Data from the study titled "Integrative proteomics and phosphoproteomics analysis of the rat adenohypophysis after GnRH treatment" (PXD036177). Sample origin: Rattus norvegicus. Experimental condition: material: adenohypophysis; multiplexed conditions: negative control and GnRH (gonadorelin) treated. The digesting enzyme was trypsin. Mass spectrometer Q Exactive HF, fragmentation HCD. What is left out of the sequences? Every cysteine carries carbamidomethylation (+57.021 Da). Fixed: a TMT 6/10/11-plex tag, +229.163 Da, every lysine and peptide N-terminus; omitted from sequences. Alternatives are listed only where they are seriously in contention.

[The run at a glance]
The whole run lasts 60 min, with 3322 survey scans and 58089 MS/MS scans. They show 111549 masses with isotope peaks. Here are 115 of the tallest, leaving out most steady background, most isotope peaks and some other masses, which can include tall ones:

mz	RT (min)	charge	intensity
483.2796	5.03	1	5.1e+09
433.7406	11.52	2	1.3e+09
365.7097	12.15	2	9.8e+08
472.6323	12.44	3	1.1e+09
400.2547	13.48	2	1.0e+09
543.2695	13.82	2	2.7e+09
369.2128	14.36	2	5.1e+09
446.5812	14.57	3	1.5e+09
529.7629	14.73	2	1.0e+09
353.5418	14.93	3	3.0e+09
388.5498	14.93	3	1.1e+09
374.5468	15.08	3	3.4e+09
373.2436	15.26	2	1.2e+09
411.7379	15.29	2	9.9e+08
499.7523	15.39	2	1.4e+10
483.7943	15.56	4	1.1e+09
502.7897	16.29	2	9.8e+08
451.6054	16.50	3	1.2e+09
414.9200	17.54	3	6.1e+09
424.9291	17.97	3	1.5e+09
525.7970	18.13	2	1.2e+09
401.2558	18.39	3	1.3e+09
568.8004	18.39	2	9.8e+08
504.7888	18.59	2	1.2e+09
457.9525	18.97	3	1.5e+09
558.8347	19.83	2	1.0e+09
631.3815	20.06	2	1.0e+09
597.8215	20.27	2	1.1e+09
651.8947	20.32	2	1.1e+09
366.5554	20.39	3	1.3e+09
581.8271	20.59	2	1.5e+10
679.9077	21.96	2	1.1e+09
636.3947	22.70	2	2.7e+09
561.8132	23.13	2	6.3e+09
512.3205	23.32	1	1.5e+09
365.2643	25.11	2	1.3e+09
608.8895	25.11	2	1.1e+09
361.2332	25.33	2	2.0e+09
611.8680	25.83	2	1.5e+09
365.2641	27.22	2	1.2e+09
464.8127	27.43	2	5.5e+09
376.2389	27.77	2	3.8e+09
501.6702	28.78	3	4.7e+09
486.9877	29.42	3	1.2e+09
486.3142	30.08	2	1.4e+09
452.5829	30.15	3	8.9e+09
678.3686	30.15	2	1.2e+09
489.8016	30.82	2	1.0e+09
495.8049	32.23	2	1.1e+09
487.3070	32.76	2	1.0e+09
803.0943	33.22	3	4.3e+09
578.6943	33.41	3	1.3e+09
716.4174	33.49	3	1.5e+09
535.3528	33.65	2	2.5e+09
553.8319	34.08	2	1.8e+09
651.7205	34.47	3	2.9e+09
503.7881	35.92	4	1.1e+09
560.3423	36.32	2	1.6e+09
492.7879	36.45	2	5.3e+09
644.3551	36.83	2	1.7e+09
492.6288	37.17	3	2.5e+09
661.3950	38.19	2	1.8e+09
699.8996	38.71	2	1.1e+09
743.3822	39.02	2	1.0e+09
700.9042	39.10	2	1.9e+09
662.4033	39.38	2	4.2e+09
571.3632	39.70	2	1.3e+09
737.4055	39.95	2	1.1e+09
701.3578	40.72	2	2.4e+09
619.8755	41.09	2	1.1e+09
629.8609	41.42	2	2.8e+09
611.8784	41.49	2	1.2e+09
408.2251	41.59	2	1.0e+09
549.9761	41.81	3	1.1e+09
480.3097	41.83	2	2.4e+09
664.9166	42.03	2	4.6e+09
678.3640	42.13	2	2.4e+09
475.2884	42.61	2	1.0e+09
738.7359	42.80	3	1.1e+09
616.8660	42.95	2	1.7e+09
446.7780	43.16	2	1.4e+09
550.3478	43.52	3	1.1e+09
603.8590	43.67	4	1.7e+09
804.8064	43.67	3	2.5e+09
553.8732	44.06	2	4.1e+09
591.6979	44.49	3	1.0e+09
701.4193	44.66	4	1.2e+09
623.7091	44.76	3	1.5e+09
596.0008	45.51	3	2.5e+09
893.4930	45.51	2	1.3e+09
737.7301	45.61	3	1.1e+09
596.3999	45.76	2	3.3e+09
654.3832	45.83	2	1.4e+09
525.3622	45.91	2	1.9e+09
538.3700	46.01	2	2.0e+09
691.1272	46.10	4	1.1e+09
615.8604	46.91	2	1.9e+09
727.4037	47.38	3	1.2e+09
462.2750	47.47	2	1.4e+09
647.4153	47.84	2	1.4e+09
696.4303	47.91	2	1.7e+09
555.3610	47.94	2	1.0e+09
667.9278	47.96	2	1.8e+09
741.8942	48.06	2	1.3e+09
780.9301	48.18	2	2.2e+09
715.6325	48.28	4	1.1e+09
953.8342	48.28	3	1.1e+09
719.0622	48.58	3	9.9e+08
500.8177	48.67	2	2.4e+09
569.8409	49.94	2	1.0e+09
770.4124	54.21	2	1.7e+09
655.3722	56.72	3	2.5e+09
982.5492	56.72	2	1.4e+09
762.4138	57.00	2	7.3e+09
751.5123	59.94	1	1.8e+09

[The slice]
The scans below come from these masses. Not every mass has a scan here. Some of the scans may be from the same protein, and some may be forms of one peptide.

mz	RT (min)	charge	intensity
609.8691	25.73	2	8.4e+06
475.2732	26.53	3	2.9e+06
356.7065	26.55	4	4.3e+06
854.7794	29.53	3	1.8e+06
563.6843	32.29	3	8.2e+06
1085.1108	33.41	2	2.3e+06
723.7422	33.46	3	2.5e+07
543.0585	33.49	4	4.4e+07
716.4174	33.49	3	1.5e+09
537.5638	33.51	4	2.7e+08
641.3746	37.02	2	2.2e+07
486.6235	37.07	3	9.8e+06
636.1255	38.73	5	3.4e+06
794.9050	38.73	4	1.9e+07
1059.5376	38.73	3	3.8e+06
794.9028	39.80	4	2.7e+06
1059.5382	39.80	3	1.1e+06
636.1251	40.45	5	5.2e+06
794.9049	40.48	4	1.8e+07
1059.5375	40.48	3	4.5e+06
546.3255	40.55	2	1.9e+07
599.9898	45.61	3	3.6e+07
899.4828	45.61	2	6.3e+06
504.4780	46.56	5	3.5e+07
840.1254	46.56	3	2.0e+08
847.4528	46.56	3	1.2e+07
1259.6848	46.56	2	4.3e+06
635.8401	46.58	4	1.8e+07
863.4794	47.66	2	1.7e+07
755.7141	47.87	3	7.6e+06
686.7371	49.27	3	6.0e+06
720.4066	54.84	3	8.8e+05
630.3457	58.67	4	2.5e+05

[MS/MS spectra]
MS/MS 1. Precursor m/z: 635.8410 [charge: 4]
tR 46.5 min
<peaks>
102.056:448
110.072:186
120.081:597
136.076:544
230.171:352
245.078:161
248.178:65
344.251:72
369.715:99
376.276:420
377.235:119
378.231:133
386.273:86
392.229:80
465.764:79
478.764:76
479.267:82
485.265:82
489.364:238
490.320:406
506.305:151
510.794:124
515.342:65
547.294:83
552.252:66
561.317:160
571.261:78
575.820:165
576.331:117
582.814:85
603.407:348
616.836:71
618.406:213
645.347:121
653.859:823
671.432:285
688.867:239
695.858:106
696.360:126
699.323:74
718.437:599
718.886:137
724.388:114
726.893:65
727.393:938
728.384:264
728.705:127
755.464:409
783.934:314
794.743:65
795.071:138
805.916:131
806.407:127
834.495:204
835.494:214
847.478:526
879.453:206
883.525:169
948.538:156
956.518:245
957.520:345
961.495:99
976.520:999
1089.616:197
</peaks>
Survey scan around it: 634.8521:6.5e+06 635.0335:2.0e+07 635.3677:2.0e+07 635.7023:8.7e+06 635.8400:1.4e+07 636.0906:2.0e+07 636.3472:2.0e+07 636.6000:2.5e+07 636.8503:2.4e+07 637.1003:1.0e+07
Peak labels: 376.276 -> y1 +K, 575.820 -> y7^2, 688.867 -> y9^2 +PE, 724.388 -> y10^2 +A, 805.916 -> y11^2 +Y, 879.453 -> y12^2 +F, 386.273 -> b1 +R, 392.229 -> b4^2 +HPY, 465.764 -> b5^2 +F, 547.294 -> b6^2 +Y, 582.814 -> b7^2 +A, 695.858 -> b9^2 +PE, 506.305 -> b2-NH3, 102.056 -> immonium E, 110.072 -> immonium H, 120.081 -> immonium F, 136.076 -> immonium Y, 230.171 -> intact tag, 696.360 -> b9^2 iso1
Proposed peptide: RHPYFYAPELLYYAEK plus a sodium ion in place of a proton (+21.982 Da), site not determined - 40%
Source protein: Albumin (Alb, P02770), if the peptide is right

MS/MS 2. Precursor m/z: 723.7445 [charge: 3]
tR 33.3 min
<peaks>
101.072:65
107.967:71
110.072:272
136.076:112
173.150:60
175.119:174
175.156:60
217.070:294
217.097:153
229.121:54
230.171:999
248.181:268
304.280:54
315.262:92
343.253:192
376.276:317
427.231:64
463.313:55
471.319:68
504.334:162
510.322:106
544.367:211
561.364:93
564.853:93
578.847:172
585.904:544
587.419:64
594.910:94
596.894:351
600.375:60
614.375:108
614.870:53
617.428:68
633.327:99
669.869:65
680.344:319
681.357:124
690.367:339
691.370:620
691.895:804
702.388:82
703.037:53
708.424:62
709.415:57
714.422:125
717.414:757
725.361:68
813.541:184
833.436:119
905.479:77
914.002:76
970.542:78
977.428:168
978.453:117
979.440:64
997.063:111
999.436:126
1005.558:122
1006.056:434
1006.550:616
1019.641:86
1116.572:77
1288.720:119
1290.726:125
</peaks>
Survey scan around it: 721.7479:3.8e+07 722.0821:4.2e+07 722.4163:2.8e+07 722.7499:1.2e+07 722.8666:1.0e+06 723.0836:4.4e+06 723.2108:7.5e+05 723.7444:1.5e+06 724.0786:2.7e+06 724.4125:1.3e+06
Peak labels: 376.276 -> y1 +K, 504.334 -> y2 +Q, 617.428 -> y3 +L, 813.541 -> y5 +PV, 585.904 -> y6^2 +K, 914.002 -> y11^2, 343.253 -> b1 +L, 471.319 -> b2 +Q, 702.388 -> b4 +AC, 999.436 -> b6 +CD[+21.9819], 833.436 -> b10^2, 905.479 -> y11-NH3^2, 315.262 -> a1, 101.072 -> immonium Q, 230.171 -> intact tag
Proposed peptide: LQACCDKPVLQK with a sodium ion in place of a proton (+21.982 Da) (unlocalised) - 90%
Source protein: Albumin (Alb, P02770)

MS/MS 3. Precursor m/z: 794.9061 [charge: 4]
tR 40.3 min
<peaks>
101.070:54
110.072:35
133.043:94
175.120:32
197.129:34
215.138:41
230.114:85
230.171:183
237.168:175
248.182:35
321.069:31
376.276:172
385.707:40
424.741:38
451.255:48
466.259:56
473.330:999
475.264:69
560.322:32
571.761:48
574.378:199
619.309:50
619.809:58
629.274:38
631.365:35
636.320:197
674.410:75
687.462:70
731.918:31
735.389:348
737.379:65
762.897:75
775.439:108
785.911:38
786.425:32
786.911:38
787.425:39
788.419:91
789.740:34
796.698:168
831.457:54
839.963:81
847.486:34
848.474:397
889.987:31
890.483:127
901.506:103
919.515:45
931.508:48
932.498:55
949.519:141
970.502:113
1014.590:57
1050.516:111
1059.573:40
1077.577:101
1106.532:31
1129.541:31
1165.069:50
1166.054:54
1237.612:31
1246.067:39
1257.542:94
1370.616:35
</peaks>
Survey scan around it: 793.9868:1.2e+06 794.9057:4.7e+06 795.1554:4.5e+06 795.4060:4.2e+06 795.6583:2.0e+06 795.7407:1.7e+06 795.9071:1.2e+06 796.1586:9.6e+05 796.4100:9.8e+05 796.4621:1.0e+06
Peak labels: none made
Proposed peptide: unidentified

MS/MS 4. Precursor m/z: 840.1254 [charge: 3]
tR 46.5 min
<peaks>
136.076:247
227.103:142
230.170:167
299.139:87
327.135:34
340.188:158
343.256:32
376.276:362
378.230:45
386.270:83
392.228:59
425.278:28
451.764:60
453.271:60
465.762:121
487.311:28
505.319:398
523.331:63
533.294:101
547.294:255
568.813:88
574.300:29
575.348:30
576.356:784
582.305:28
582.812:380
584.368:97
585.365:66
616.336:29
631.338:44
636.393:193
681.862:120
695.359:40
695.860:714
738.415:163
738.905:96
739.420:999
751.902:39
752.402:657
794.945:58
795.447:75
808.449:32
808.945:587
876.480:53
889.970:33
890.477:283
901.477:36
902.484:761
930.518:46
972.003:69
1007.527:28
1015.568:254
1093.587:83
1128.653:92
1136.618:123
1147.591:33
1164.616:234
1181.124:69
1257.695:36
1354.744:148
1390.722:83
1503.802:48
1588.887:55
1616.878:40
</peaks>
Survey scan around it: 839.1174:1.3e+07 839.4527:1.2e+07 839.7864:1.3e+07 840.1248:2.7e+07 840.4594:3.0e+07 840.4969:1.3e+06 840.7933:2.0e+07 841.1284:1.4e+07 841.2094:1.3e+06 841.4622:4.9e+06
Peak labels: 376.276 -> y1 +K, 505.319 -> y2 +E, 576.356 -> y3 +A, 739.420 -> y4 +Y, 902.484 -> y5 +Y, 1015.568 -> y6 +L, 1128.653 -> y7 +L, 1257.695 -> y8 +E, 1354.744 -> y9 +P, 386.270 -> b1 +R, 523.331 -> b2 +H, 392.228 -> b4^2 +PY, 930.518 -> b5 +F, 465.762 -> b5^2, 1093.587 -> b6 +Y, 547.294 -> b6^2, 1164.616 -> b7 +A, 582.812 -> b7^2, 631.338 -> b8^2 +P, 1390.722 -> b9 +E, 695.860 -> b9^2, 1503.802 -> b10 +L, 752.402 -> b10^2, 1616.878 -> b11 +L, 808.945 -> b11^2, 890.477 -> b12^2 +Y, 972.003 -> b13^2 +Y, 1007.527 -> b14^2 +A, 487.311 -> y2-H2O, 1147.591 -> b7-NH3, 574.300 -> b7-NH3^2, 1136.618 -> a7, 1588.887 -> a11, 227.103 -> int. PE, 299.139 -> int. YY-CO, 327.135 -> int. YY, 340.188 -> int. PEL, 453.271 -> int. PELL, 616.336 -> int. PELLY, 136.076 -> immonium Y, 230.170 -> intact tag
Proposed peptide: RHPYFYAPELLYYAEK - 99%
Source protein: Albumin (Alb, P02770)

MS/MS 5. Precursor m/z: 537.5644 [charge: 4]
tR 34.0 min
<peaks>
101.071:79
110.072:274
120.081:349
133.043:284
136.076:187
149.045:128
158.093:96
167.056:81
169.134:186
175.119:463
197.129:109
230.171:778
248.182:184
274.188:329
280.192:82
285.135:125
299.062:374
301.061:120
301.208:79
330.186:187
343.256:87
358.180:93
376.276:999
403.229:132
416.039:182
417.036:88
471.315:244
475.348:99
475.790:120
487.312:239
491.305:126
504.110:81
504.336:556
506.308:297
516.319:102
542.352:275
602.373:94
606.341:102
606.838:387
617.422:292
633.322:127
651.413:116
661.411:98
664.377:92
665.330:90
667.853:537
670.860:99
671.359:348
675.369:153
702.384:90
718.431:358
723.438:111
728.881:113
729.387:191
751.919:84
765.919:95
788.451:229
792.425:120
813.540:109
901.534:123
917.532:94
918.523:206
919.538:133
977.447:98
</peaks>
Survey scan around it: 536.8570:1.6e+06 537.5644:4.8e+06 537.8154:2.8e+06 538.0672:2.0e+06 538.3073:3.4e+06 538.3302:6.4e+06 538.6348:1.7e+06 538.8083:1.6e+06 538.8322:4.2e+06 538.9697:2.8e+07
Against scan 2, the neutral mass is about 21.98 Da lighter. Recurring here: that scan's b1, b2, b4, y1, y2, y3 and y5. Shifted by that mass: that scan's b6 to 977.447.
Peak labels: 376.276 -> y1 +K, 504.336 -> y2 +Q, 617.422 -> y3 +L, 813.540 -> y5 +PV, 723.438 -> y8^2 +CDK, 343.256 -> b1 +L, 471.315 -> b2 +Q, 542.352 -> b3 +A, 702.384 -> b4 +C, 977.447 -> b6 +CD, 667.853 -> b7^2 +K, 765.919 -> b9^2 +PV, 487.312 -> y2-NH3, 633.322 -> int. CDK, 101.071 -> immonium Q, 133.043 -> immonium C(cam), 230.171 -> intact tag
Proposed peptide: LQACCDKPVLQK - 99%
Source protein: Albumin (Alb, P02770)

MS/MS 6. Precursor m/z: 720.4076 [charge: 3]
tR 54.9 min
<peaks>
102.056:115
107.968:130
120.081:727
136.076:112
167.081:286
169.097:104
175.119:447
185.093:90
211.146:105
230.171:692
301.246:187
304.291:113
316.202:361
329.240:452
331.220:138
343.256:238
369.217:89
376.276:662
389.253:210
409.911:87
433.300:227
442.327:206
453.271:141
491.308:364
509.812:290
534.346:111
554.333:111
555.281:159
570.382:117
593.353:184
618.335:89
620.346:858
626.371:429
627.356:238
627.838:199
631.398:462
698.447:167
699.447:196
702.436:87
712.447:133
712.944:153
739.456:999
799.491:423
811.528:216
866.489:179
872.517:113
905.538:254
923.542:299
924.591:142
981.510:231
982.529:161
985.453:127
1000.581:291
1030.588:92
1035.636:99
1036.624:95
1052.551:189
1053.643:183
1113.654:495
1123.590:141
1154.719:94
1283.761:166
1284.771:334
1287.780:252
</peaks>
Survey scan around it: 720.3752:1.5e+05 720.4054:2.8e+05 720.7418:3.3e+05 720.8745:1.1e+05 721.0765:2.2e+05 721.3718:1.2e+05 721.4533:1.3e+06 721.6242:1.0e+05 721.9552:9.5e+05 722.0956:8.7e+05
Peak labels: 376.276 -> y1 +K, 491.308 -> y2 +D, 620.346 -> y3 +E, 866.489 -> y5 +FV, 981.510 -> y6 +D, 1052.551 -> y7 +A, 1123.590 -> y8 +A, 343.256 -> b1 +I, 626.371 -> b4 +PAD, 739.456 -> b5 +L, 923.542 -> b7 +PS, 1036.624 -> b8 +I, 905.538 -> b7-H2O, 555.281 -> int. PSIAAD, 102.056 -> immonium E, 120.081 -> immonium F, 230.171 -> intact tag
Proposed peptide: IPADLPSIAADFVEDK - 99%
Source protein: Albumin (Alb, P02770)

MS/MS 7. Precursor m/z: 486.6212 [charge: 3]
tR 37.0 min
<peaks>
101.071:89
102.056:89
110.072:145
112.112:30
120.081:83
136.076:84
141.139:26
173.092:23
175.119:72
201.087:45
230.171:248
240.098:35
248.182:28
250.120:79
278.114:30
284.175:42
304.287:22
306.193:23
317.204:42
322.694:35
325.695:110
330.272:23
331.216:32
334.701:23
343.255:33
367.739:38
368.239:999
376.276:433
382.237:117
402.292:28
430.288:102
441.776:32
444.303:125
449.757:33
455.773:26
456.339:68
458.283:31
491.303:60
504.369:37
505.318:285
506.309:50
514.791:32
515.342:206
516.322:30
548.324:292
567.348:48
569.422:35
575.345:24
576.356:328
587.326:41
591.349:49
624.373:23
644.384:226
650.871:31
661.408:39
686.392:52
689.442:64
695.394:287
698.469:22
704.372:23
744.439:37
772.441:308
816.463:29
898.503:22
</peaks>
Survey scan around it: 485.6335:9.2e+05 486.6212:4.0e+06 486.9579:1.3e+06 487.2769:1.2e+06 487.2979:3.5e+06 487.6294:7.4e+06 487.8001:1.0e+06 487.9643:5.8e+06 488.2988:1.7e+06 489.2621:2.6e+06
Peak labels: 376.276 -> y1 +K, 491.303 -> y2 +D, 548.324 -> y3 +G, 695.394 -> y4 +F, 514.791 -> y7^2 +HT[-18.0106]L, 317.204 -> b1 +S, 430.288 -> b2 +I, 567.348 -> b3 +H, 284.175 -> b3^2, 325.695 -> b4^2 +T[-18.0106], 382.237 -> b5^2 +L, 455.773 -> b6^2 +F, 402.292 -> a2, 110.072 -> immonium H, 120.081 -> immonium F, 230.171 -> intact tag
Proposed peptide: SIHT[-18.0106]LFGDK - 75% or SLHT[-18.0106]LFGDK - 15%
The sequence fits with Ile and with Leu.
Source protein: Albumin (Alb, P02770)

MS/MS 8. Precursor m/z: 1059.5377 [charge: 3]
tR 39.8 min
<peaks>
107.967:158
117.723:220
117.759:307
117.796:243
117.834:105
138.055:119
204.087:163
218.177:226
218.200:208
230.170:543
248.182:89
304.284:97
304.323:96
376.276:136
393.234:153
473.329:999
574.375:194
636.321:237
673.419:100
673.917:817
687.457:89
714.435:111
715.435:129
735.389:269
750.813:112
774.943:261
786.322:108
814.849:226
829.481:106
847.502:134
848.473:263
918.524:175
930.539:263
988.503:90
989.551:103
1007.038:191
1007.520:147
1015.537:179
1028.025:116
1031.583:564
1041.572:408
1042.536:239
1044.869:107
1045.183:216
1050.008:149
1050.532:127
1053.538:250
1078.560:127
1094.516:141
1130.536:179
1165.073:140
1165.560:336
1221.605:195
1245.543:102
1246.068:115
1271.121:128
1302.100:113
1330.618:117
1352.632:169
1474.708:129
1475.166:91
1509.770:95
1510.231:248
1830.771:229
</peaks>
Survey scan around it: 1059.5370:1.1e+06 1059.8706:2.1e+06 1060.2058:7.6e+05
Peak labels: 376.276 -> y1 +K, 473.329 -> y2 +P, 574.375 -> y3 +T, 687.457 -> y4 +L, 847.502 -> y5 +C, 918.524 -> y6 +A, 989.551 -> y7 +A, 673.917 -> y8^2 +K, 774.943 -> y10^2 +SD, 1050.008 -> y14^2, 1165.073 -> y16^2 +TQ[+0.9840], 1221.605 -> y17^2 +L, 1271.121 -> y18^2 +V, 393.234 -> b1 +Y, 636.321 -> b3 +NE, 735.389 -> b4 +V, 848.473 -> b5 +L, 1078.560 -> b7 +TQ[+0.9840], 1830.771 -> b13, 1094.516 -> b14^2 +K, 1165.560 -> b16^2 +AA, 1302.100 -> b18^2 +CL, 1352.632 -> b19^2 +T, 829.481 -> y5-H2O, 1053.538 -> p-H2O^3, 230.170 -> intact tag
Proposed peptide: YNEVLTQ[+0.9840]CCTESDKAACLTPK - 98%
Source protein: Albumin (Alb, P02770)

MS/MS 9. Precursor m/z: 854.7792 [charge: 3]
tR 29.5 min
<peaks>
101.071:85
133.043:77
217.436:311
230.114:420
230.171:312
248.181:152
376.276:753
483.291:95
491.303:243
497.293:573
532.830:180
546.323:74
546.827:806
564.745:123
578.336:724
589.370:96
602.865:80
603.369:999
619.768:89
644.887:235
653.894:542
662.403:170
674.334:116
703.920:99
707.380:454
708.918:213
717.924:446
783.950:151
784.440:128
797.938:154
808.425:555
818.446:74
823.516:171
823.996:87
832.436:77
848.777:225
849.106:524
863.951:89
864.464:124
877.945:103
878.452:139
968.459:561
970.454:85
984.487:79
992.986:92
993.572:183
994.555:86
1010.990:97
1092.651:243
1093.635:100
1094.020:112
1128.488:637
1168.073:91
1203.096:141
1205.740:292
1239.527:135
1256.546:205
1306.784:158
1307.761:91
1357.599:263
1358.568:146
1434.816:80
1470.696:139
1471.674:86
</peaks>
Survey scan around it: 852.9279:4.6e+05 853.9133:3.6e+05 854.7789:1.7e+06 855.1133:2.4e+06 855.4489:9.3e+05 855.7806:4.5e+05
Peak labels: 376.276 -> y1 +K, 491.303 -> y2 +D, 578.336 -> y3 +S, 707.380 -> y4 +E, 808.425 -> y5 +T, 968.459 -> y6 +C, 1128.488 -> y7 +C, 564.745 -> y7^2, 1256.546 -> y8 +Q, 1357.599 -> y9 +T, 1470.696 -> y10 +L, 993.572 -> b4, 497.293 -> b4^2, 1092.651 -> b5 +V, 546.827 -> b5^2, 1205.740 -> b6 +L, 603.369 -> b6^2, 1306.784 -> b7 +T, 653.894 -> b7^2, 717.924 -> b8^2 +Q, 797.938 -> b9^2 +C, 877.945 -> b10^2 +C, 992.986 -> b12^2 +TE, 1094.020 -> b14^2 +SD, 1239.527 -> y8-NH3, 619.768 -> y8-H2O^2, 644.887 -> b7-H2O^2, 708.918 -> b8-H2O^2, 984.487 -> b12-NH3^2, 848.777 -> p-H2O^3, 849.106 -> p-NH3^3, 230.114 -> int. TQ, 101.071 -> immonium Q, 133.043 -> immonium C(cam), 230.171 -> intact tag, 878.452 -> b10^2 iso1
Proposed peptide: KYNEVLTQCCTESDK - 99%
Source protein: Albumin (Alb, P02770)

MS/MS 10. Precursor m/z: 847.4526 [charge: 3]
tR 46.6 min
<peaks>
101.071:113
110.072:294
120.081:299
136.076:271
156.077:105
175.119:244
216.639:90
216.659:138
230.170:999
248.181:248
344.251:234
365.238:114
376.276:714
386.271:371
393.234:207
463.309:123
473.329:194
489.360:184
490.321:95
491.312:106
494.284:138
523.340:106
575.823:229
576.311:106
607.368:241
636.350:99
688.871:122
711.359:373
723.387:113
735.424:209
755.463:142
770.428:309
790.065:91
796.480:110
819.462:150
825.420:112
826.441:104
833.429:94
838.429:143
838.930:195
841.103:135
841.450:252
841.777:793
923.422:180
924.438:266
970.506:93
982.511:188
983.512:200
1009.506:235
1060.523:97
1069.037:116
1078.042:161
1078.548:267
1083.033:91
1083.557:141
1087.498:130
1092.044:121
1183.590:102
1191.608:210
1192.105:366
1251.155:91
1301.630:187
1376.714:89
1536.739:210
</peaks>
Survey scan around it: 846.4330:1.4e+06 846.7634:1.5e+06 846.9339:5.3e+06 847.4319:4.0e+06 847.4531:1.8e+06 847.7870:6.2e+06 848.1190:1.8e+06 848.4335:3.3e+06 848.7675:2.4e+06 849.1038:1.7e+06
Peak labels: none made
Proposed peptide: no peptide assigned

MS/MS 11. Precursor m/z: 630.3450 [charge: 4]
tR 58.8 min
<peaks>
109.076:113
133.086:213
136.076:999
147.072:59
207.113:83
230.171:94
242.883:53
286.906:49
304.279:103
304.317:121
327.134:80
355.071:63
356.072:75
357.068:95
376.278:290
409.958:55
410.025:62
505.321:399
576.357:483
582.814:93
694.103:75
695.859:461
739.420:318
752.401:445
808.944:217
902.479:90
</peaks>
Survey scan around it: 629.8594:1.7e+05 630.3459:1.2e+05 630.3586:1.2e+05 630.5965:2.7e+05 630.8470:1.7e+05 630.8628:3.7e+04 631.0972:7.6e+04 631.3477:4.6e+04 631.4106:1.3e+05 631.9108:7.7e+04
Same neutral mass as scan 4, in a different charge state, but 12 min later. The peaks in common include scan 4's b9^2, b10^2, b11^2, y1, y2, y3, y4 and y5.
Peak labels: 376.278 -> y1 +K, 505.321 -> y2 +E, 576.357 -> y3 +A, 739.420 -> y4 +Y, 902.479 -> y5 +Y, 582.814 -> b7^2, 695.859 -> b9^2 +PE, 752.401 -> b10^2 +L, 808.944 -> b11^2 +L, 327.134 -> int. YY, 136.076 -> immonium Y, 230.171 -> intact tag
Proposed peptide: RHPYFYAPELLYYAEK - 99%
Source protein: Albumin (Alb, P02770)

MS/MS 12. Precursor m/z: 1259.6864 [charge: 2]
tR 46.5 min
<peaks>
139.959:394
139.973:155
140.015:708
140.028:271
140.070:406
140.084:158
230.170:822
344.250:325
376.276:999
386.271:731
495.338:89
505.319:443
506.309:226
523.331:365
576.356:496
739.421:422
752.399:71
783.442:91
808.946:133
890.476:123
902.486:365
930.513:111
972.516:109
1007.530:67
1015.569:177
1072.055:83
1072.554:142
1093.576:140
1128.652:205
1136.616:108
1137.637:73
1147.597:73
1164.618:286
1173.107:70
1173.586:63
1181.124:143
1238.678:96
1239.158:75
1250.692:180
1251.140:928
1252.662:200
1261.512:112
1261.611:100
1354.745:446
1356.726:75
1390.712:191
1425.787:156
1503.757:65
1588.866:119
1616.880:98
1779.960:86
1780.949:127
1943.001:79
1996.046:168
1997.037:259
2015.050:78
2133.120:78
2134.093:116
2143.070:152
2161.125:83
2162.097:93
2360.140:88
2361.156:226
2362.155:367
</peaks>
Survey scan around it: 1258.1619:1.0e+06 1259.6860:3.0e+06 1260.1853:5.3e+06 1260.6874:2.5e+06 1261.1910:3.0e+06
Same neutral mass as scan 4, at another charge and at about the same time. The peaks in common include scan 4's y1, y2, y3, y4, y5, y6, y7 and y9.
Peak labels: 376.276 -> y1 +K, 505.319 -> y2 +E, 576.356 -> y3 +A, 739.421 -> y4 +Y, 902.486 -> y5 +Y, 1015.569 -> y6 +L, 1128.652 -> y7 +L, 1354.745 -> y9 +PE, 1425.787 -> y10 +A, 1588.866 -> y11 +Y, 1996.046 -> y14 +PYF, 386.271 -> b1 +R, 523.331 -> b2 +H, 783.442 -> b4 +PY, 930.513 -> b5 +F, 1093.576 -> b6 +Y, 1164.618 -> b7 +A, 1390.712 -> b9 +PE, 752.399 -> b10^2 +L, 1616.880 -> b11 +L, 808.946 -> b11^2, 1779.960 -> b12 +Y, 890.476 -> b12^2, 1943.001 -> b13 +Y, 1007.530 -> b14^2 +A, 2143.070 -> b15 +E, 1072.055 -> b15^2, 506.309 -> b2-NH3, 1147.597 -> b7-NH3, 1997.037 -> b14-NH3, 495.338 -> a2, 1136.616 -> a7, 230.170 -> intact tag, 1072.554 -> b15^2 iso1, 1780.949 -> b12 iso1
Proposed peptide: RHPYFYAPELLYYAEK - 99%
Source protein: Albumin (Alb, P02770)

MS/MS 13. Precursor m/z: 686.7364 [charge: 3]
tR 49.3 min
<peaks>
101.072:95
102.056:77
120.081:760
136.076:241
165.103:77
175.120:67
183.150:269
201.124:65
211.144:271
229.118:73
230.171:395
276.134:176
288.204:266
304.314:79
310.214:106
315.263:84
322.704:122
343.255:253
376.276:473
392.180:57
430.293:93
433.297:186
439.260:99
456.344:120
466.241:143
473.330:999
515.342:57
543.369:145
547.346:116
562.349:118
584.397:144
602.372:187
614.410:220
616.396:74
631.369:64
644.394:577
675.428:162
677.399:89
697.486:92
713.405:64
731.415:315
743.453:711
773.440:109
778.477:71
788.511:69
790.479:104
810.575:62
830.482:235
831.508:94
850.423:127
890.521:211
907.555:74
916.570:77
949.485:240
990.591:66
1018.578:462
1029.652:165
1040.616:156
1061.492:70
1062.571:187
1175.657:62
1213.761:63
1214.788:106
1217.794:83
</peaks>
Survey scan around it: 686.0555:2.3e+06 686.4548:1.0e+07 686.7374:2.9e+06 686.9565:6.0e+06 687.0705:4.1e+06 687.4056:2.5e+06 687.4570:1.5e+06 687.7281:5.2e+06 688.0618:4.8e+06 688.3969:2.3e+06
Peak labels: 376.276 -> y1 +K, 473.330 -> y2 +P, 602.372 -> y3 +E, 731.415 -> y4 +E, 830.482 -> y5 +V, 1040.616 -> y7 +PL, 543.369 -> b3 +TVL, 614.410 -> b4 +A, 743.453 -> b5 +E, 890.521 -> b6 +F, 1018.578 -> b7 +Q, 713.405 -> y4-H2O, 183.150 -> int. PL-CO, 201.124 -> int. VE-CO, 211.144 -> int. PL, 229.118 -> int. VE, 276.134 -> int. FQ, 310.214 -> int. PLV, 101.072 -> immonium Q, 102.056 -> immonium E, 120.081 -> immonium F, 230.171 -> intact tag
Proposed peptide: TVLAEFQPLVEEPK - 99%
Source protein: Albumin (Alb, P02770)

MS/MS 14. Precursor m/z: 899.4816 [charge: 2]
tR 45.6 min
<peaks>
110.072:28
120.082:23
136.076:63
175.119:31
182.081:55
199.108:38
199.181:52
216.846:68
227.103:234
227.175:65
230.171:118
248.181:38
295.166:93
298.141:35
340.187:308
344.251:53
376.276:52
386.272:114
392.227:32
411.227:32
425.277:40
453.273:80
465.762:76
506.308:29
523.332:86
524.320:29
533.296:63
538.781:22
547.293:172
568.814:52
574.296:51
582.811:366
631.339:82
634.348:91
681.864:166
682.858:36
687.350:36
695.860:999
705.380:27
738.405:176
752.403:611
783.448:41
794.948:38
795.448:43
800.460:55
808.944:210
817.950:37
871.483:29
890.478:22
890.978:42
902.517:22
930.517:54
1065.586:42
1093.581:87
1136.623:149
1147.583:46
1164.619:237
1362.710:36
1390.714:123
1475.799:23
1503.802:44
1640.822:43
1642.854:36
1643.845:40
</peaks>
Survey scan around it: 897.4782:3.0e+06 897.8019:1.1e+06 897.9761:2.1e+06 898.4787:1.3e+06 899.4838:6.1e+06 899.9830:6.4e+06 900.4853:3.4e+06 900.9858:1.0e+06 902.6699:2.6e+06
Compared with scan 11, this peptide measures about 720.40 Da lighter. Recurring here: that scan's b7^2, b9^2, b10^2 and b11^2. Moved by the same mass: scan 11's y5 to 182.081 (y1 here).
Peak labels: 182.081 -> y1 +Y, 295.166 -> y2 +L, 634.348 -> y5 +PEL, 705.380 -> y6 +A, 386.272 -> b1 +R, 523.332 -> b2 +H, 783.448 -> b4 +PY, 930.517 -> b5 +F, 1093.581 -> b6 +Y, 547.293 -> b6^2, 1164.619 -> b7 +A, 582.811 -> b7^2, 631.339 -> b8^2 +P, 1390.714 -> b9 +E, 695.860 -> b9^2, 1503.802 -> b10 +L, 752.403 -> b10^2, 808.944 -> b11^2 +L, 506.308 -> b2-NH3, 538.781 -> b6-NH3^2, 1147.583 -> b7-NH3, 574.296 -> b7-NH3^2, 687.350 -> b9-NH3^2, 902.517 -> a5, 1065.586 -> a6, 1136.623 -> a7, 1362.710 -> a9, 1475.799 -> a10, 890.478 -> p-H2O^2, 199.108 -> int. PE-CO, 199.181 -> int. LL-CO, 227.103 -> int. PE, 227.175 -> int. LL, 298.141 -> int. APE, 340.187 -> int. PEL, 411.227 -> int. APEL, 453.273 -> int. PELL, 110.072 -> immonium H, 120.082 -> immonium F, 136.076 -> immonium Y, 230.171 -> intact tag, 890.978 -> p-H2O^2 iso1
Proposed peptide: RHPYFYAPELLY - 99%
Source protein: Albumin (Alb, P02770)

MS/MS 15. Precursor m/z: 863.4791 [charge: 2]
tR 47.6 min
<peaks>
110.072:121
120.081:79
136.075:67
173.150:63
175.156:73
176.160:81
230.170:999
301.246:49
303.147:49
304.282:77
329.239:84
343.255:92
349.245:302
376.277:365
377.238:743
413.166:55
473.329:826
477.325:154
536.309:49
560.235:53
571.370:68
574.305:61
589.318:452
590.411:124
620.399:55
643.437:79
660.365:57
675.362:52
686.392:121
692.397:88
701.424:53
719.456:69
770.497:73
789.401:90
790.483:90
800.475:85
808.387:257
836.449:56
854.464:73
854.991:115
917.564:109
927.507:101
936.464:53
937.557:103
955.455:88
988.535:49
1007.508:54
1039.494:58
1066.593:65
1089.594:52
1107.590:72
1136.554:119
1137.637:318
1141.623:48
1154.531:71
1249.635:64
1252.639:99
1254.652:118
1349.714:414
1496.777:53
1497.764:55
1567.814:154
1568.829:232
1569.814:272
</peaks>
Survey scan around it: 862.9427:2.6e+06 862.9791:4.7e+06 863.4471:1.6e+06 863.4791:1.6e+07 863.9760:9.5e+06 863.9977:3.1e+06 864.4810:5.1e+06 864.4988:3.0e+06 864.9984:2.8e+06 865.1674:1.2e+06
Peak labels: 376.277 -> y1 +K, 477.325 -> y2 +T, 590.411 -> y3 +I, 719.456 -> y4 +E, 790.483 -> y5 +A, 937.557 -> y6 +F, 1066.593 -> y7 +E, 1137.637 -> y8 +A, 1252.639 -> y9 +N[+0.9840], 1349.714 -> y10 +P, 675.362 -> y10^2, 377.238 -> b1 +F, 589.318 -> b3 +PN[+0.9840], 660.365 -> b4 +A, 789.401 -> b5 +E, 936.464 -> b6 +F, 1007.508 -> b7 +A, 1136.554 -> b8 +E, 1249.635 -> b9 +I, 349.245 -> a1, 854.464 -> p-H2O^2, 413.166 -> int. PN[+0.9840]AE, 560.235 -> int. PN[+0.9840]AEF, 120.081 -> immonium F, 230.170 -> intact tag
Proposed peptide: FPN[+0.9840]AEFAEITK - 98%
Source protein: Albumin (Alb, P02770)

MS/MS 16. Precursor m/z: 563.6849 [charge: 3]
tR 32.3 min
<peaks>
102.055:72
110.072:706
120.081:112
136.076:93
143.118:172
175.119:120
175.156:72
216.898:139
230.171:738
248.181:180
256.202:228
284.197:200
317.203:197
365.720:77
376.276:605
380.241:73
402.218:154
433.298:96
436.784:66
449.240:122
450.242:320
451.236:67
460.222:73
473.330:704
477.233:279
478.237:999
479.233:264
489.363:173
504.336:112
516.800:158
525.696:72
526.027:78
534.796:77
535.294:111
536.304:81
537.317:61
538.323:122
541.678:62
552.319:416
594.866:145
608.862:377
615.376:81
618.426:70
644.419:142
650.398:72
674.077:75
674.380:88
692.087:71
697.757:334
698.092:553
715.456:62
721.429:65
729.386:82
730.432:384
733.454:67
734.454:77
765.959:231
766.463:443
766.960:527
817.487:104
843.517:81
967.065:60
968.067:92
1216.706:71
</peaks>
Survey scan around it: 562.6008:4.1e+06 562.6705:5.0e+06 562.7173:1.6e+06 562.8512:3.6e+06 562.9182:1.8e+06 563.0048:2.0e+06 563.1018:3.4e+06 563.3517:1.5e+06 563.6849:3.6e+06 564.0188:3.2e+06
Peak labels: 376.276 -> y1 +K, 473.330 -> y2 +P, 817.487 -> y5 +CAI, 644.419 -> y7^2 +KL, 402.218 -> b2 +GD, 380.241 -> b3^2 +K, 436.784 -> b4^2 +L, 516.800 -> b5^2 +C, 552.319 -> b6^2 +A, 1216.706 -> b7 +I, 608.862 -> b7^2, 230.171 -> intact tag
Proposed peptide: GDKLCAIPK - 99%
Source protein: Albumin (Alb, P02770)

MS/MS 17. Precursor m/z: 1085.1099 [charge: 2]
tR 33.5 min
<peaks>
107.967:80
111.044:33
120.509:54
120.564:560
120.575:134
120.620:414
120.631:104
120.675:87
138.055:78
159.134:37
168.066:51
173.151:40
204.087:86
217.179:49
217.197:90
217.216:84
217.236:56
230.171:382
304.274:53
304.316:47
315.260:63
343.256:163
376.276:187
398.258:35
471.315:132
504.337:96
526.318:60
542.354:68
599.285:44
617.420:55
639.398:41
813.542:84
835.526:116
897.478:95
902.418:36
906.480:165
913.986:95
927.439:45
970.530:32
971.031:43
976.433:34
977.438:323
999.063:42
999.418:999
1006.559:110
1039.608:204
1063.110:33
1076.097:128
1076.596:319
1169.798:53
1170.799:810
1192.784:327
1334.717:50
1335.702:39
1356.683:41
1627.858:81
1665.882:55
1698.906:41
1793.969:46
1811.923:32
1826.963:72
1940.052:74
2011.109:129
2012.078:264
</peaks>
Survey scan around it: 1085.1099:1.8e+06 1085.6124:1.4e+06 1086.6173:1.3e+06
Same neutral mass as scan 2, at another charge and at about the same time. Shared peaks include that scan's b1, b2, b6, y1, y2, y3, y5 and y11^2.
Peak labels: 376.276 -> y1 +K, 504.337 -> y2 +Q, 617.420 -> y3 +L, 813.542 -> y5 +PV, 1170.799 -> y6 +K, 1627.858 -> y9 +CCD[+21.9819], 1698.906 -> y10 +A, 1826.963 -> y11 +Q, 913.986 -> y11^2, 343.256 -> b1 +L, 471.315 -> b2 +Q, 542.354 -> b3 +A, 999.418 -> b6 +CCD[+21.9819], 1356.683 -> b7 +K, 1665.882 -> b10 +PVL, 1793.969 -> b11 +Q, 897.478 -> b11^2, 315.260 -> a1, 1076.097 -> p-H2O^2, 1076.596 -> p-NH3^2, 230.171 -> intact tag
Proposed peptide: LQACCDKPVLQK and a sodium ion in place of a proton (+21.982 Da), position not fixed by the fragments - 90%
Source protein: Albumin (Alb, P02770)

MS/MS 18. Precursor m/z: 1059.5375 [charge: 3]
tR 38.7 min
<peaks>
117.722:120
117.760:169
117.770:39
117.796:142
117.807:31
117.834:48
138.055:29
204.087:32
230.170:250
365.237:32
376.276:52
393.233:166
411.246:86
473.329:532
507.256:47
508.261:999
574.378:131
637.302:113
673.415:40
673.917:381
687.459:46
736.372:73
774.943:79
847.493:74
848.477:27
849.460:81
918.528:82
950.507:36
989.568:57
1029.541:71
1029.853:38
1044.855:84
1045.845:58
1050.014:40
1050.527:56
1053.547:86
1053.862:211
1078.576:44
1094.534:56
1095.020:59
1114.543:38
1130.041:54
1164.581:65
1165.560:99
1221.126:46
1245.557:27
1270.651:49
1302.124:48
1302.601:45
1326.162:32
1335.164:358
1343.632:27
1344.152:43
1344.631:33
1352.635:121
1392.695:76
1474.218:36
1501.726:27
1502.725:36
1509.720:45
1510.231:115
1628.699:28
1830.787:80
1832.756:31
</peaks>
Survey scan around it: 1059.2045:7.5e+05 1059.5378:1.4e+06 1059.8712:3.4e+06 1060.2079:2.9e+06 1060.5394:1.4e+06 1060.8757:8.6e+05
The same precursor as scan 8. A modification may sit on another residue here, which would move the fragments between the two sites. Recurring here: scan 8's y3, y4, y5, y6, y7, y8^2, y10^2 and y14^2.
Peak labels: 376.276 -> y1 +K, 473.329 -> y2 +P, 574.378 -> y3 +T, 687.459 -> y4 +L, 847.493 -> y5 +C, 918.528 -> y6 +A, 989.568 -> y7 +A, 673.917 -> y8^2 +K, 774.943 -> y10^2 +SD, 1050.014 -> y14^2, 1164.581 -> y16^2 +TQ, 1221.126 -> y17^2 +L, 1270.651 -> y18^2 +V, 1335.164 -> y19^2 +E, 1392.695 -> y20^2 +N[+0.9840], 393.233 -> b1 +Y, 508.261 -> b2 +N[+0.9840], 637.302 -> b3 +E, 736.372 -> b4 +V, 849.460 -> b5 +L, 950.507 -> b6 +T, 1078.576 -> b7 +Q, 1628.699 -> b11, 1830.787 -> b13 +SD, 1094.534 -> b14^2 +K, 1130.041 -> b15^2 +A, 1165.560 -> b16^2 +A, 1245.557 -> b17^2 +C, 1302.124 -> b18^2 +L, 1352.635 -> b19^2 +T, 1326.162 -> y19-H2O^2, 1343.632 -> b19-H2O^2, 365.237 -> a1, 1053.547 -> p-H2O^3, 1053.862 -> p-NH3^3, 230.170 -> intact tag
Proposed peptide: YN[+0.9840]EVLTQCCTESDKAACLTPK - 99%
Source protein: Albumin (Alb, P02770)

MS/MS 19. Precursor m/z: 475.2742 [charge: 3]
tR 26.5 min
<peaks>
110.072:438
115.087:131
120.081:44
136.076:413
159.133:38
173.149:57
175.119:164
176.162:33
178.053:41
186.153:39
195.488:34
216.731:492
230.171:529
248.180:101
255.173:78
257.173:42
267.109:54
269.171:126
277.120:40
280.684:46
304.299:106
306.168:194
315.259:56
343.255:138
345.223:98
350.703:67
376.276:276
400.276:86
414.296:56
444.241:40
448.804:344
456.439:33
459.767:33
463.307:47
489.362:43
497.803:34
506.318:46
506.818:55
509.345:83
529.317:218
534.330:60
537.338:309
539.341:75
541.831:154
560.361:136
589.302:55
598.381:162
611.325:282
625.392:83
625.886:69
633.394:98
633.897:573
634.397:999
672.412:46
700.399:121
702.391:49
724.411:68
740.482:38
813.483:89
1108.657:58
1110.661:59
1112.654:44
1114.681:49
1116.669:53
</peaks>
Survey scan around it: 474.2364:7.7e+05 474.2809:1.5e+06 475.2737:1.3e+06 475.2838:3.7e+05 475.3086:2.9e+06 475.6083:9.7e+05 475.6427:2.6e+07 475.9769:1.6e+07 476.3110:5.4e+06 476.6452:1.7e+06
Peak labels: 175.119 -> y1 +R, 345.223 -> y3 +VA, 611.325 -> y5 +HE, 306.168 -> y5^2, 724.411 -> y6 +L, 444.241 -> y7^2 +Y, 343.255 -> b1 +L, 400.276 -> b2 +G, 537.338 -> b3 +H, 269.171 -> b3^2, 700.399 -> b4 +Y, 350.703 -> b4^2, 813.483 -> b5 +L, 315.259 -> a1, 509.345 -> a3, 110.072 -> immonium H, 136.076 -> immonium Y, 230.171 -> intact tag
Proposed peptide: LGHYLHEVAR - 99%
Source protein: Albumin (Alb, P02770)

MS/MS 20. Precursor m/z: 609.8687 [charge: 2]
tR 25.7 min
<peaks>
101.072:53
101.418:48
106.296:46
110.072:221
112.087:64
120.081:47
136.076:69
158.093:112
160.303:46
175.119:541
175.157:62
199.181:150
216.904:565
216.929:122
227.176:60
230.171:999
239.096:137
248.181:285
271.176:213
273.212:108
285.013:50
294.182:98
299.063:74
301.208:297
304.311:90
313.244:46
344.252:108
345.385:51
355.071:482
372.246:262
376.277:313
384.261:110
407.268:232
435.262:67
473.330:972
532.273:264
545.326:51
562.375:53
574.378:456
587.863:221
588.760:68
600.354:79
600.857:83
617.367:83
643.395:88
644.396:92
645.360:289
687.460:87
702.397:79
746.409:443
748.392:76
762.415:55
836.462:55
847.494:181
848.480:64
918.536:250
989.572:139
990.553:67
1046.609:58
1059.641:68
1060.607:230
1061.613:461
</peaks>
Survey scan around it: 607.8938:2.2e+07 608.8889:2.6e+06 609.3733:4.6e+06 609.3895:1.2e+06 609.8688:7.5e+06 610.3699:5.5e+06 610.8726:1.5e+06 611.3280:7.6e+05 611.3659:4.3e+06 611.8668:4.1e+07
Compared with scan 18, this peptide measures about 1957.87 Da lighter. Shared peaks include that scan's y1, y2, y3, y4, y5 and y6.
Peak labels: 376.277 -> y1 +K, 473.330 -> y2 +P, 574.378 -> y3 +T, 687.460 -> y4 +L, 847.494 -> y5 +C, 918.536 -> y6 +A, 301.208 -> b1 +A, 372.246 -> b2 +A, 532.273 -> b3 +C, 645.360 -> b4 +L, 746.409 -> b5 +T, 273.212 -> a1, 344.252 -> a2, 617.367 -> a4, 230.171 -> intact tag
Proposed peptide: AACLTPK - 99%
Source protein: Albumin (Alb, P02770)

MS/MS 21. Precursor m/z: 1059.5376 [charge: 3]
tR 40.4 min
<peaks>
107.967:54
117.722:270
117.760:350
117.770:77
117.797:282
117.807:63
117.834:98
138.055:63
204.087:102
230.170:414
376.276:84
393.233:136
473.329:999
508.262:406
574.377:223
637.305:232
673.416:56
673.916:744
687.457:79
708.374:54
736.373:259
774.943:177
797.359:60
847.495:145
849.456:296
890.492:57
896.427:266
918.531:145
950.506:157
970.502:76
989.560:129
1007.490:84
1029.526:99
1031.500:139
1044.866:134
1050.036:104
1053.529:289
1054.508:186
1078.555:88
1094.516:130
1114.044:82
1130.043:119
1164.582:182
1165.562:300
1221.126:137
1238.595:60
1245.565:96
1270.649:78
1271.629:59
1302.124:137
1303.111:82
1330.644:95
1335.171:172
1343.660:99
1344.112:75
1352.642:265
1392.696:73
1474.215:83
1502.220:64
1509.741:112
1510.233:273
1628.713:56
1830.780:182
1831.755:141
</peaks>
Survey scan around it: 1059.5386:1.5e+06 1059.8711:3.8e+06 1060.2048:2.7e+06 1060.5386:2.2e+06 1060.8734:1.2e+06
Same precursor as scan 8. A modification may sit on another residue here, which would move the fragments between the two sites. The peaks in common include that scan's y2, y3, y4, y5, y6, y7, y8^2 and y10^2.
Peak labels: 376.276 -> y1 +K, 473.329 -> y2 +P, 574.377 -> y3 +T, 687.457 -> y4 +L, 847.495 -> y5 +C, 918.531 -> y6 +A, 989.560 -> y7 +A, 673.916 -> y8^2 +K, 774.943 -> y10^2 +SD, 1050.036 -> y14^2, 1114.044 -> y15^2 +Q, 1164.582 -> y16^2 +T, 1221.126 -> y17^2 +L, 1270.649 -> y18^2 +V, 1335.171 -> y19^2 +E, 1392.696 -> y20^2 +N[+0.9840], 393.233 -> b1 +Y, 508.262 -> b2 +N[+0.9840], 637.305 -> b3 +E, 736.373 -> b4 +V, 849.456 -> b5 +L, 950.506 -> b6 +T, 1078.555 -> b7 +Q, 1238.595 -> b8 +C, 1628.713 -> b11 +CTE, 1830.780 -> b13 +SD, 1094.516 -> b14^2 +K, 1130.043 -> b15^2 +A, 1165.562 -> b16^2 +A, 1245.565 -> b17^2 +C, 1302.124 -> b18^2 +L, 1352.642 -> b19^2 +T, 1344.112 -> b19-NH3^2, 708.374 -> a4, 1053.529 -> p-H2O^3, 230.170 -> intact tag
Proposed peptide: YN[+0.9840]EVLTQCCTESDKAACLTPK - 99%
Source protein: Albumin (Alb, P02770)

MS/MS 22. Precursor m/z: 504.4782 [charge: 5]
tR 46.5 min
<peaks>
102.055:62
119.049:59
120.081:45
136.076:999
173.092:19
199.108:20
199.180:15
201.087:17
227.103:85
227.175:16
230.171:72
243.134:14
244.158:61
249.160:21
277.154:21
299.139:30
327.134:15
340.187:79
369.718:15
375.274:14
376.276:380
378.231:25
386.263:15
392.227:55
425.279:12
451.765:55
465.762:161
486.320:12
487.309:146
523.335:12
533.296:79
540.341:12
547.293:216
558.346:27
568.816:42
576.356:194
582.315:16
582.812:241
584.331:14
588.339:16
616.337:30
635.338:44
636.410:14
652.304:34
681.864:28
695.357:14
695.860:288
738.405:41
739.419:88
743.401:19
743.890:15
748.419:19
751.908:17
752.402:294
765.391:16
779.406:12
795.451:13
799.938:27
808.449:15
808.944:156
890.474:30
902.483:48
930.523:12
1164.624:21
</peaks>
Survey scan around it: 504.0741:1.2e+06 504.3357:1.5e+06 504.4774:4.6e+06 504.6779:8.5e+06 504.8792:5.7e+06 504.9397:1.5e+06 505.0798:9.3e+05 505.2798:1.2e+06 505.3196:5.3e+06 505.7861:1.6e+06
Same neutral mass as scan 4, at another charge and at about the same time. Recurring here: scan 4's b9^2, b10^2, b11^2, b12^2, y1, y3, y4 and y5.
Peak labels: 376.276 -> y1 +K, 576.356 -> y3 +AE, 739.419 -> y4 +Y, 902.483 -> y5 +Y, 523.335 -> b2 +RH, 392.227 -> b4^2 +PY, 930.523 -> b5 +F, 465.762 -> b5^2, 547.293 -> b6^2 +Y, 1164.624 -> b7 +A, 582.812 -> b7^2, 695.860 -> b9^2 +PE, 752.402 -> b10^2 +L, 808.944 -> b11^2 +L, 890.474 -> b12^2 +Y, 487.309 -> y2-H2O, 244.158 -> y2-H2O^2, 558.346 -> y3-H2O, 743.401 -> b10-H2O^2, 743.890 -> b10-NH3^2, 799.938 -> b11-H2O^2, 173.092 -> int. AE-CO, 199.108 -> int. PE-CO, 199.180 -> int. LL-CO, 201.087 -> int. AE, 227.103 -> int. PE, 227.175 -> int. LL, 243.134 -> int. EL, 249.160 -> int. LY-CO, 277.154 -> int. LY, 299.139 -> int. YY-CO, 327.134 -> int. YY, 340.187 -> int. PEL, 616.337 -> int. PELLY, 102.055 -> immonium E, 120.081 -> immonium F, 136.076 -> immonium Y, 230.171 -> intact tag
Proposed peptide: RHPYFYAPELLYYAEK - 99%
Source protein: Albumin (Alb, P02770)
Further peaks fit a co-eluting peptide: YQNLLNEFSR, charge 3, m/z 504.94; its peaks: 635.338 -> b3, 652.304 -> y5, 748.419 -> b4, 765.391 -> y6

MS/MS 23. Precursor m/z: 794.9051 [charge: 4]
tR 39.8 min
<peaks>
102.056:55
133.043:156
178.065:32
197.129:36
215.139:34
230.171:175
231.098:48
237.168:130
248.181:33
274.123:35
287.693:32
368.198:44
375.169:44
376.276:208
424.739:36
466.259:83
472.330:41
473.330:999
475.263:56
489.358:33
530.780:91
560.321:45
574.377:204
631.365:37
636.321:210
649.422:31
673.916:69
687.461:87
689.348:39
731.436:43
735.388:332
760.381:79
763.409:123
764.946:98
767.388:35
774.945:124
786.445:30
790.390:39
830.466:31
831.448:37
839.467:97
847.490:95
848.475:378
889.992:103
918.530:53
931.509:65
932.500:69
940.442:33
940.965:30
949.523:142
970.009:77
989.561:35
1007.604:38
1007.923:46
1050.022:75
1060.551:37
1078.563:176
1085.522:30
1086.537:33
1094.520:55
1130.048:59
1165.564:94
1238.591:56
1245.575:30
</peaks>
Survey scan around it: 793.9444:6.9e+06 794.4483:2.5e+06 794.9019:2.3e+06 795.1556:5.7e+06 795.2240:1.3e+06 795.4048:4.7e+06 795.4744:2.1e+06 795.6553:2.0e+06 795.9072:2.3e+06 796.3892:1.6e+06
The same neutral mass as scan 8, at another charge and at about the same time. The peaks in common include scan 8's y3, y4, y5, y6, y7, y8^2, y10^2 and y14^2.
Peak labels: 376.276 -> y1 +K, 473.330 -> y2 +P, 237.168 -> y2^2, 574.377 -> y3 +T, 287.693 -> y3^2, 687.461 -> y4 +L, 847.490 -> y5 +C, 918.530 -> y6 +A, 989.561 -> y7 +A, 673.916 -> y8^2 +K, 731.436 -> y9^2 +D, 774.945 -> y10^2 +S, 839.467 -> y11^2 +E, 889.992 -> y12^2 +T, 970.009 -> y13^2 +C, 1050.022 -> y14^2 +C, 636.321 -> b3 +YNE, 735.388 -> b4 +V, 848.475 -> b5 +L, 949.523 -> b6 +T, 1078.563 -> b7 +Q[+0.9840], 1238.591 -> b8 +C, 1094.520 -> b14^2, 1130.048 -> b15^2 +A, 1165.564 -> b16^2 +A, 1245.575 -> b17^2 +C, 830.466 -> b5-H2O, 831.448 -> b5-NH3, 931.509 -> b6-H2O, 932.500 -> b6-NH3, 1060.551 -> b7-H2O, 1085.522 -> b14-H2O^2, 197.129 -> int. LT-H2O, 215.139 -> int. LT, 231.098 -> int. TQ[+0.9840], 274.123 -> int. CL, 375.169 -> int. CLT, 560.321 -> int. SDK, 631.365 -> int. SDKA, 102.056 -> immonium E, 133.043 -> immonium C(cam), 230.171 -> intact tag
Proposed peptide: YNEVLTQ[+0.9840]CCTESDKAACLTPK - 99%
Source protein: Albumin (Alb, P02770)

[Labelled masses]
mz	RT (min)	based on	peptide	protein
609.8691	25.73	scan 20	AACLTPK	Alb
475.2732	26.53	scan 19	LGHYLHEVAR	Alb
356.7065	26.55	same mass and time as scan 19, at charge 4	LGHYLHEVAR	Alb
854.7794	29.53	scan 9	KYNEVLTQCCTESDK	Alb
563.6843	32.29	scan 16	GDKLCAIPK	Alb
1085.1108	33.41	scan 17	LQACCDKPVLQK + a sodium ion in place of a proton (+21.982 Da) (site open)	Alb
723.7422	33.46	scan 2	LQACCDKPVLQK with a sodium ion in place of a proton (+21.982 Da) (unlocalised)	Alb
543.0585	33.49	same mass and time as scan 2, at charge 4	LQACCDKPVLQK with a sodium ion in place of a proton (+21.982 Da) (unlocalised)	Alb
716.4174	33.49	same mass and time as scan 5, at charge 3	LQACCDKPVLQK	Alb
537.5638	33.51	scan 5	LQACCDKPVLQK	Alb
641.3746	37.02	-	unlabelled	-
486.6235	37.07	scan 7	SIHT[-18.0106]LFGDK (I or L uncertain)	Alb
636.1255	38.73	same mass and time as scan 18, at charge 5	YN[+0.9840]EVLTQCCTESDKAACLTPK	Alb
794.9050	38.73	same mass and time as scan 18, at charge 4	YN[+0.9840]EVLTQCCTESDKAACLTPK	Alb
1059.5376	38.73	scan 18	YN[+0.9840]EVLTQCCTESDKAACLTPK	Alb
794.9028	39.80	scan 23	YNEVLTQ[+0.9840]CCTESDKAACLTPK	Alb
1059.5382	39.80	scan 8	YNEVLTQ[+0.9840]CCTESDKAACLTPK	Alb
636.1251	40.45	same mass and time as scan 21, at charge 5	YN[+0.9840]EVLTQCCTESDKAACLTPK	Alb
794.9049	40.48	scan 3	unlabelled	-
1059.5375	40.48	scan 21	YN[+0.9840]EVLTQCCTESDKAACLTPK	Alb
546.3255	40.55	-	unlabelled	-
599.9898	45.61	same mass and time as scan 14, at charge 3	RHPYFYAPELLY	Alb
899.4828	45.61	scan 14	RHPYFYAPELLY	Alb
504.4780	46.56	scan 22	RHPYFYAPELLYYAEK	Alb
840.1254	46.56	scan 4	RHPYFYAPELLYYAEK	Alb
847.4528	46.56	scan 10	unlabelled	-
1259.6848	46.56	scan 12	RHPYFYAPELLYYAEK	Alb
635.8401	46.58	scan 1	RHPYFYAPELLYYAEK, carrying a sodium ion in place of a proton (+21.982 Da) at an undetermined site (only a guess)	Alb, if the peptide is right
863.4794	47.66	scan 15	FPN[+0.9840]AEFAEITK	Alb
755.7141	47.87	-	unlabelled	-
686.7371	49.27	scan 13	TVLAEFQPLVEEPK	Alb
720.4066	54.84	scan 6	IPADLPSIAADFVEDK	Alb
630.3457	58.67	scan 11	RHPYFYAPELLYYAEK	Alb

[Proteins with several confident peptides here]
- Scans 2, 4, 5, 6, 7, 8, 9, 11, 12, 13, 14, 15, 16, 17, 18, 19, 20, 21, 22 and 23: 12 peptides of Albumin (Alb, P02770). These scans cover residues 89-103, 159-205, 247-257, 299-310, 322-337 and 396-409 of its 608 residues. Scan 1 may belong here too.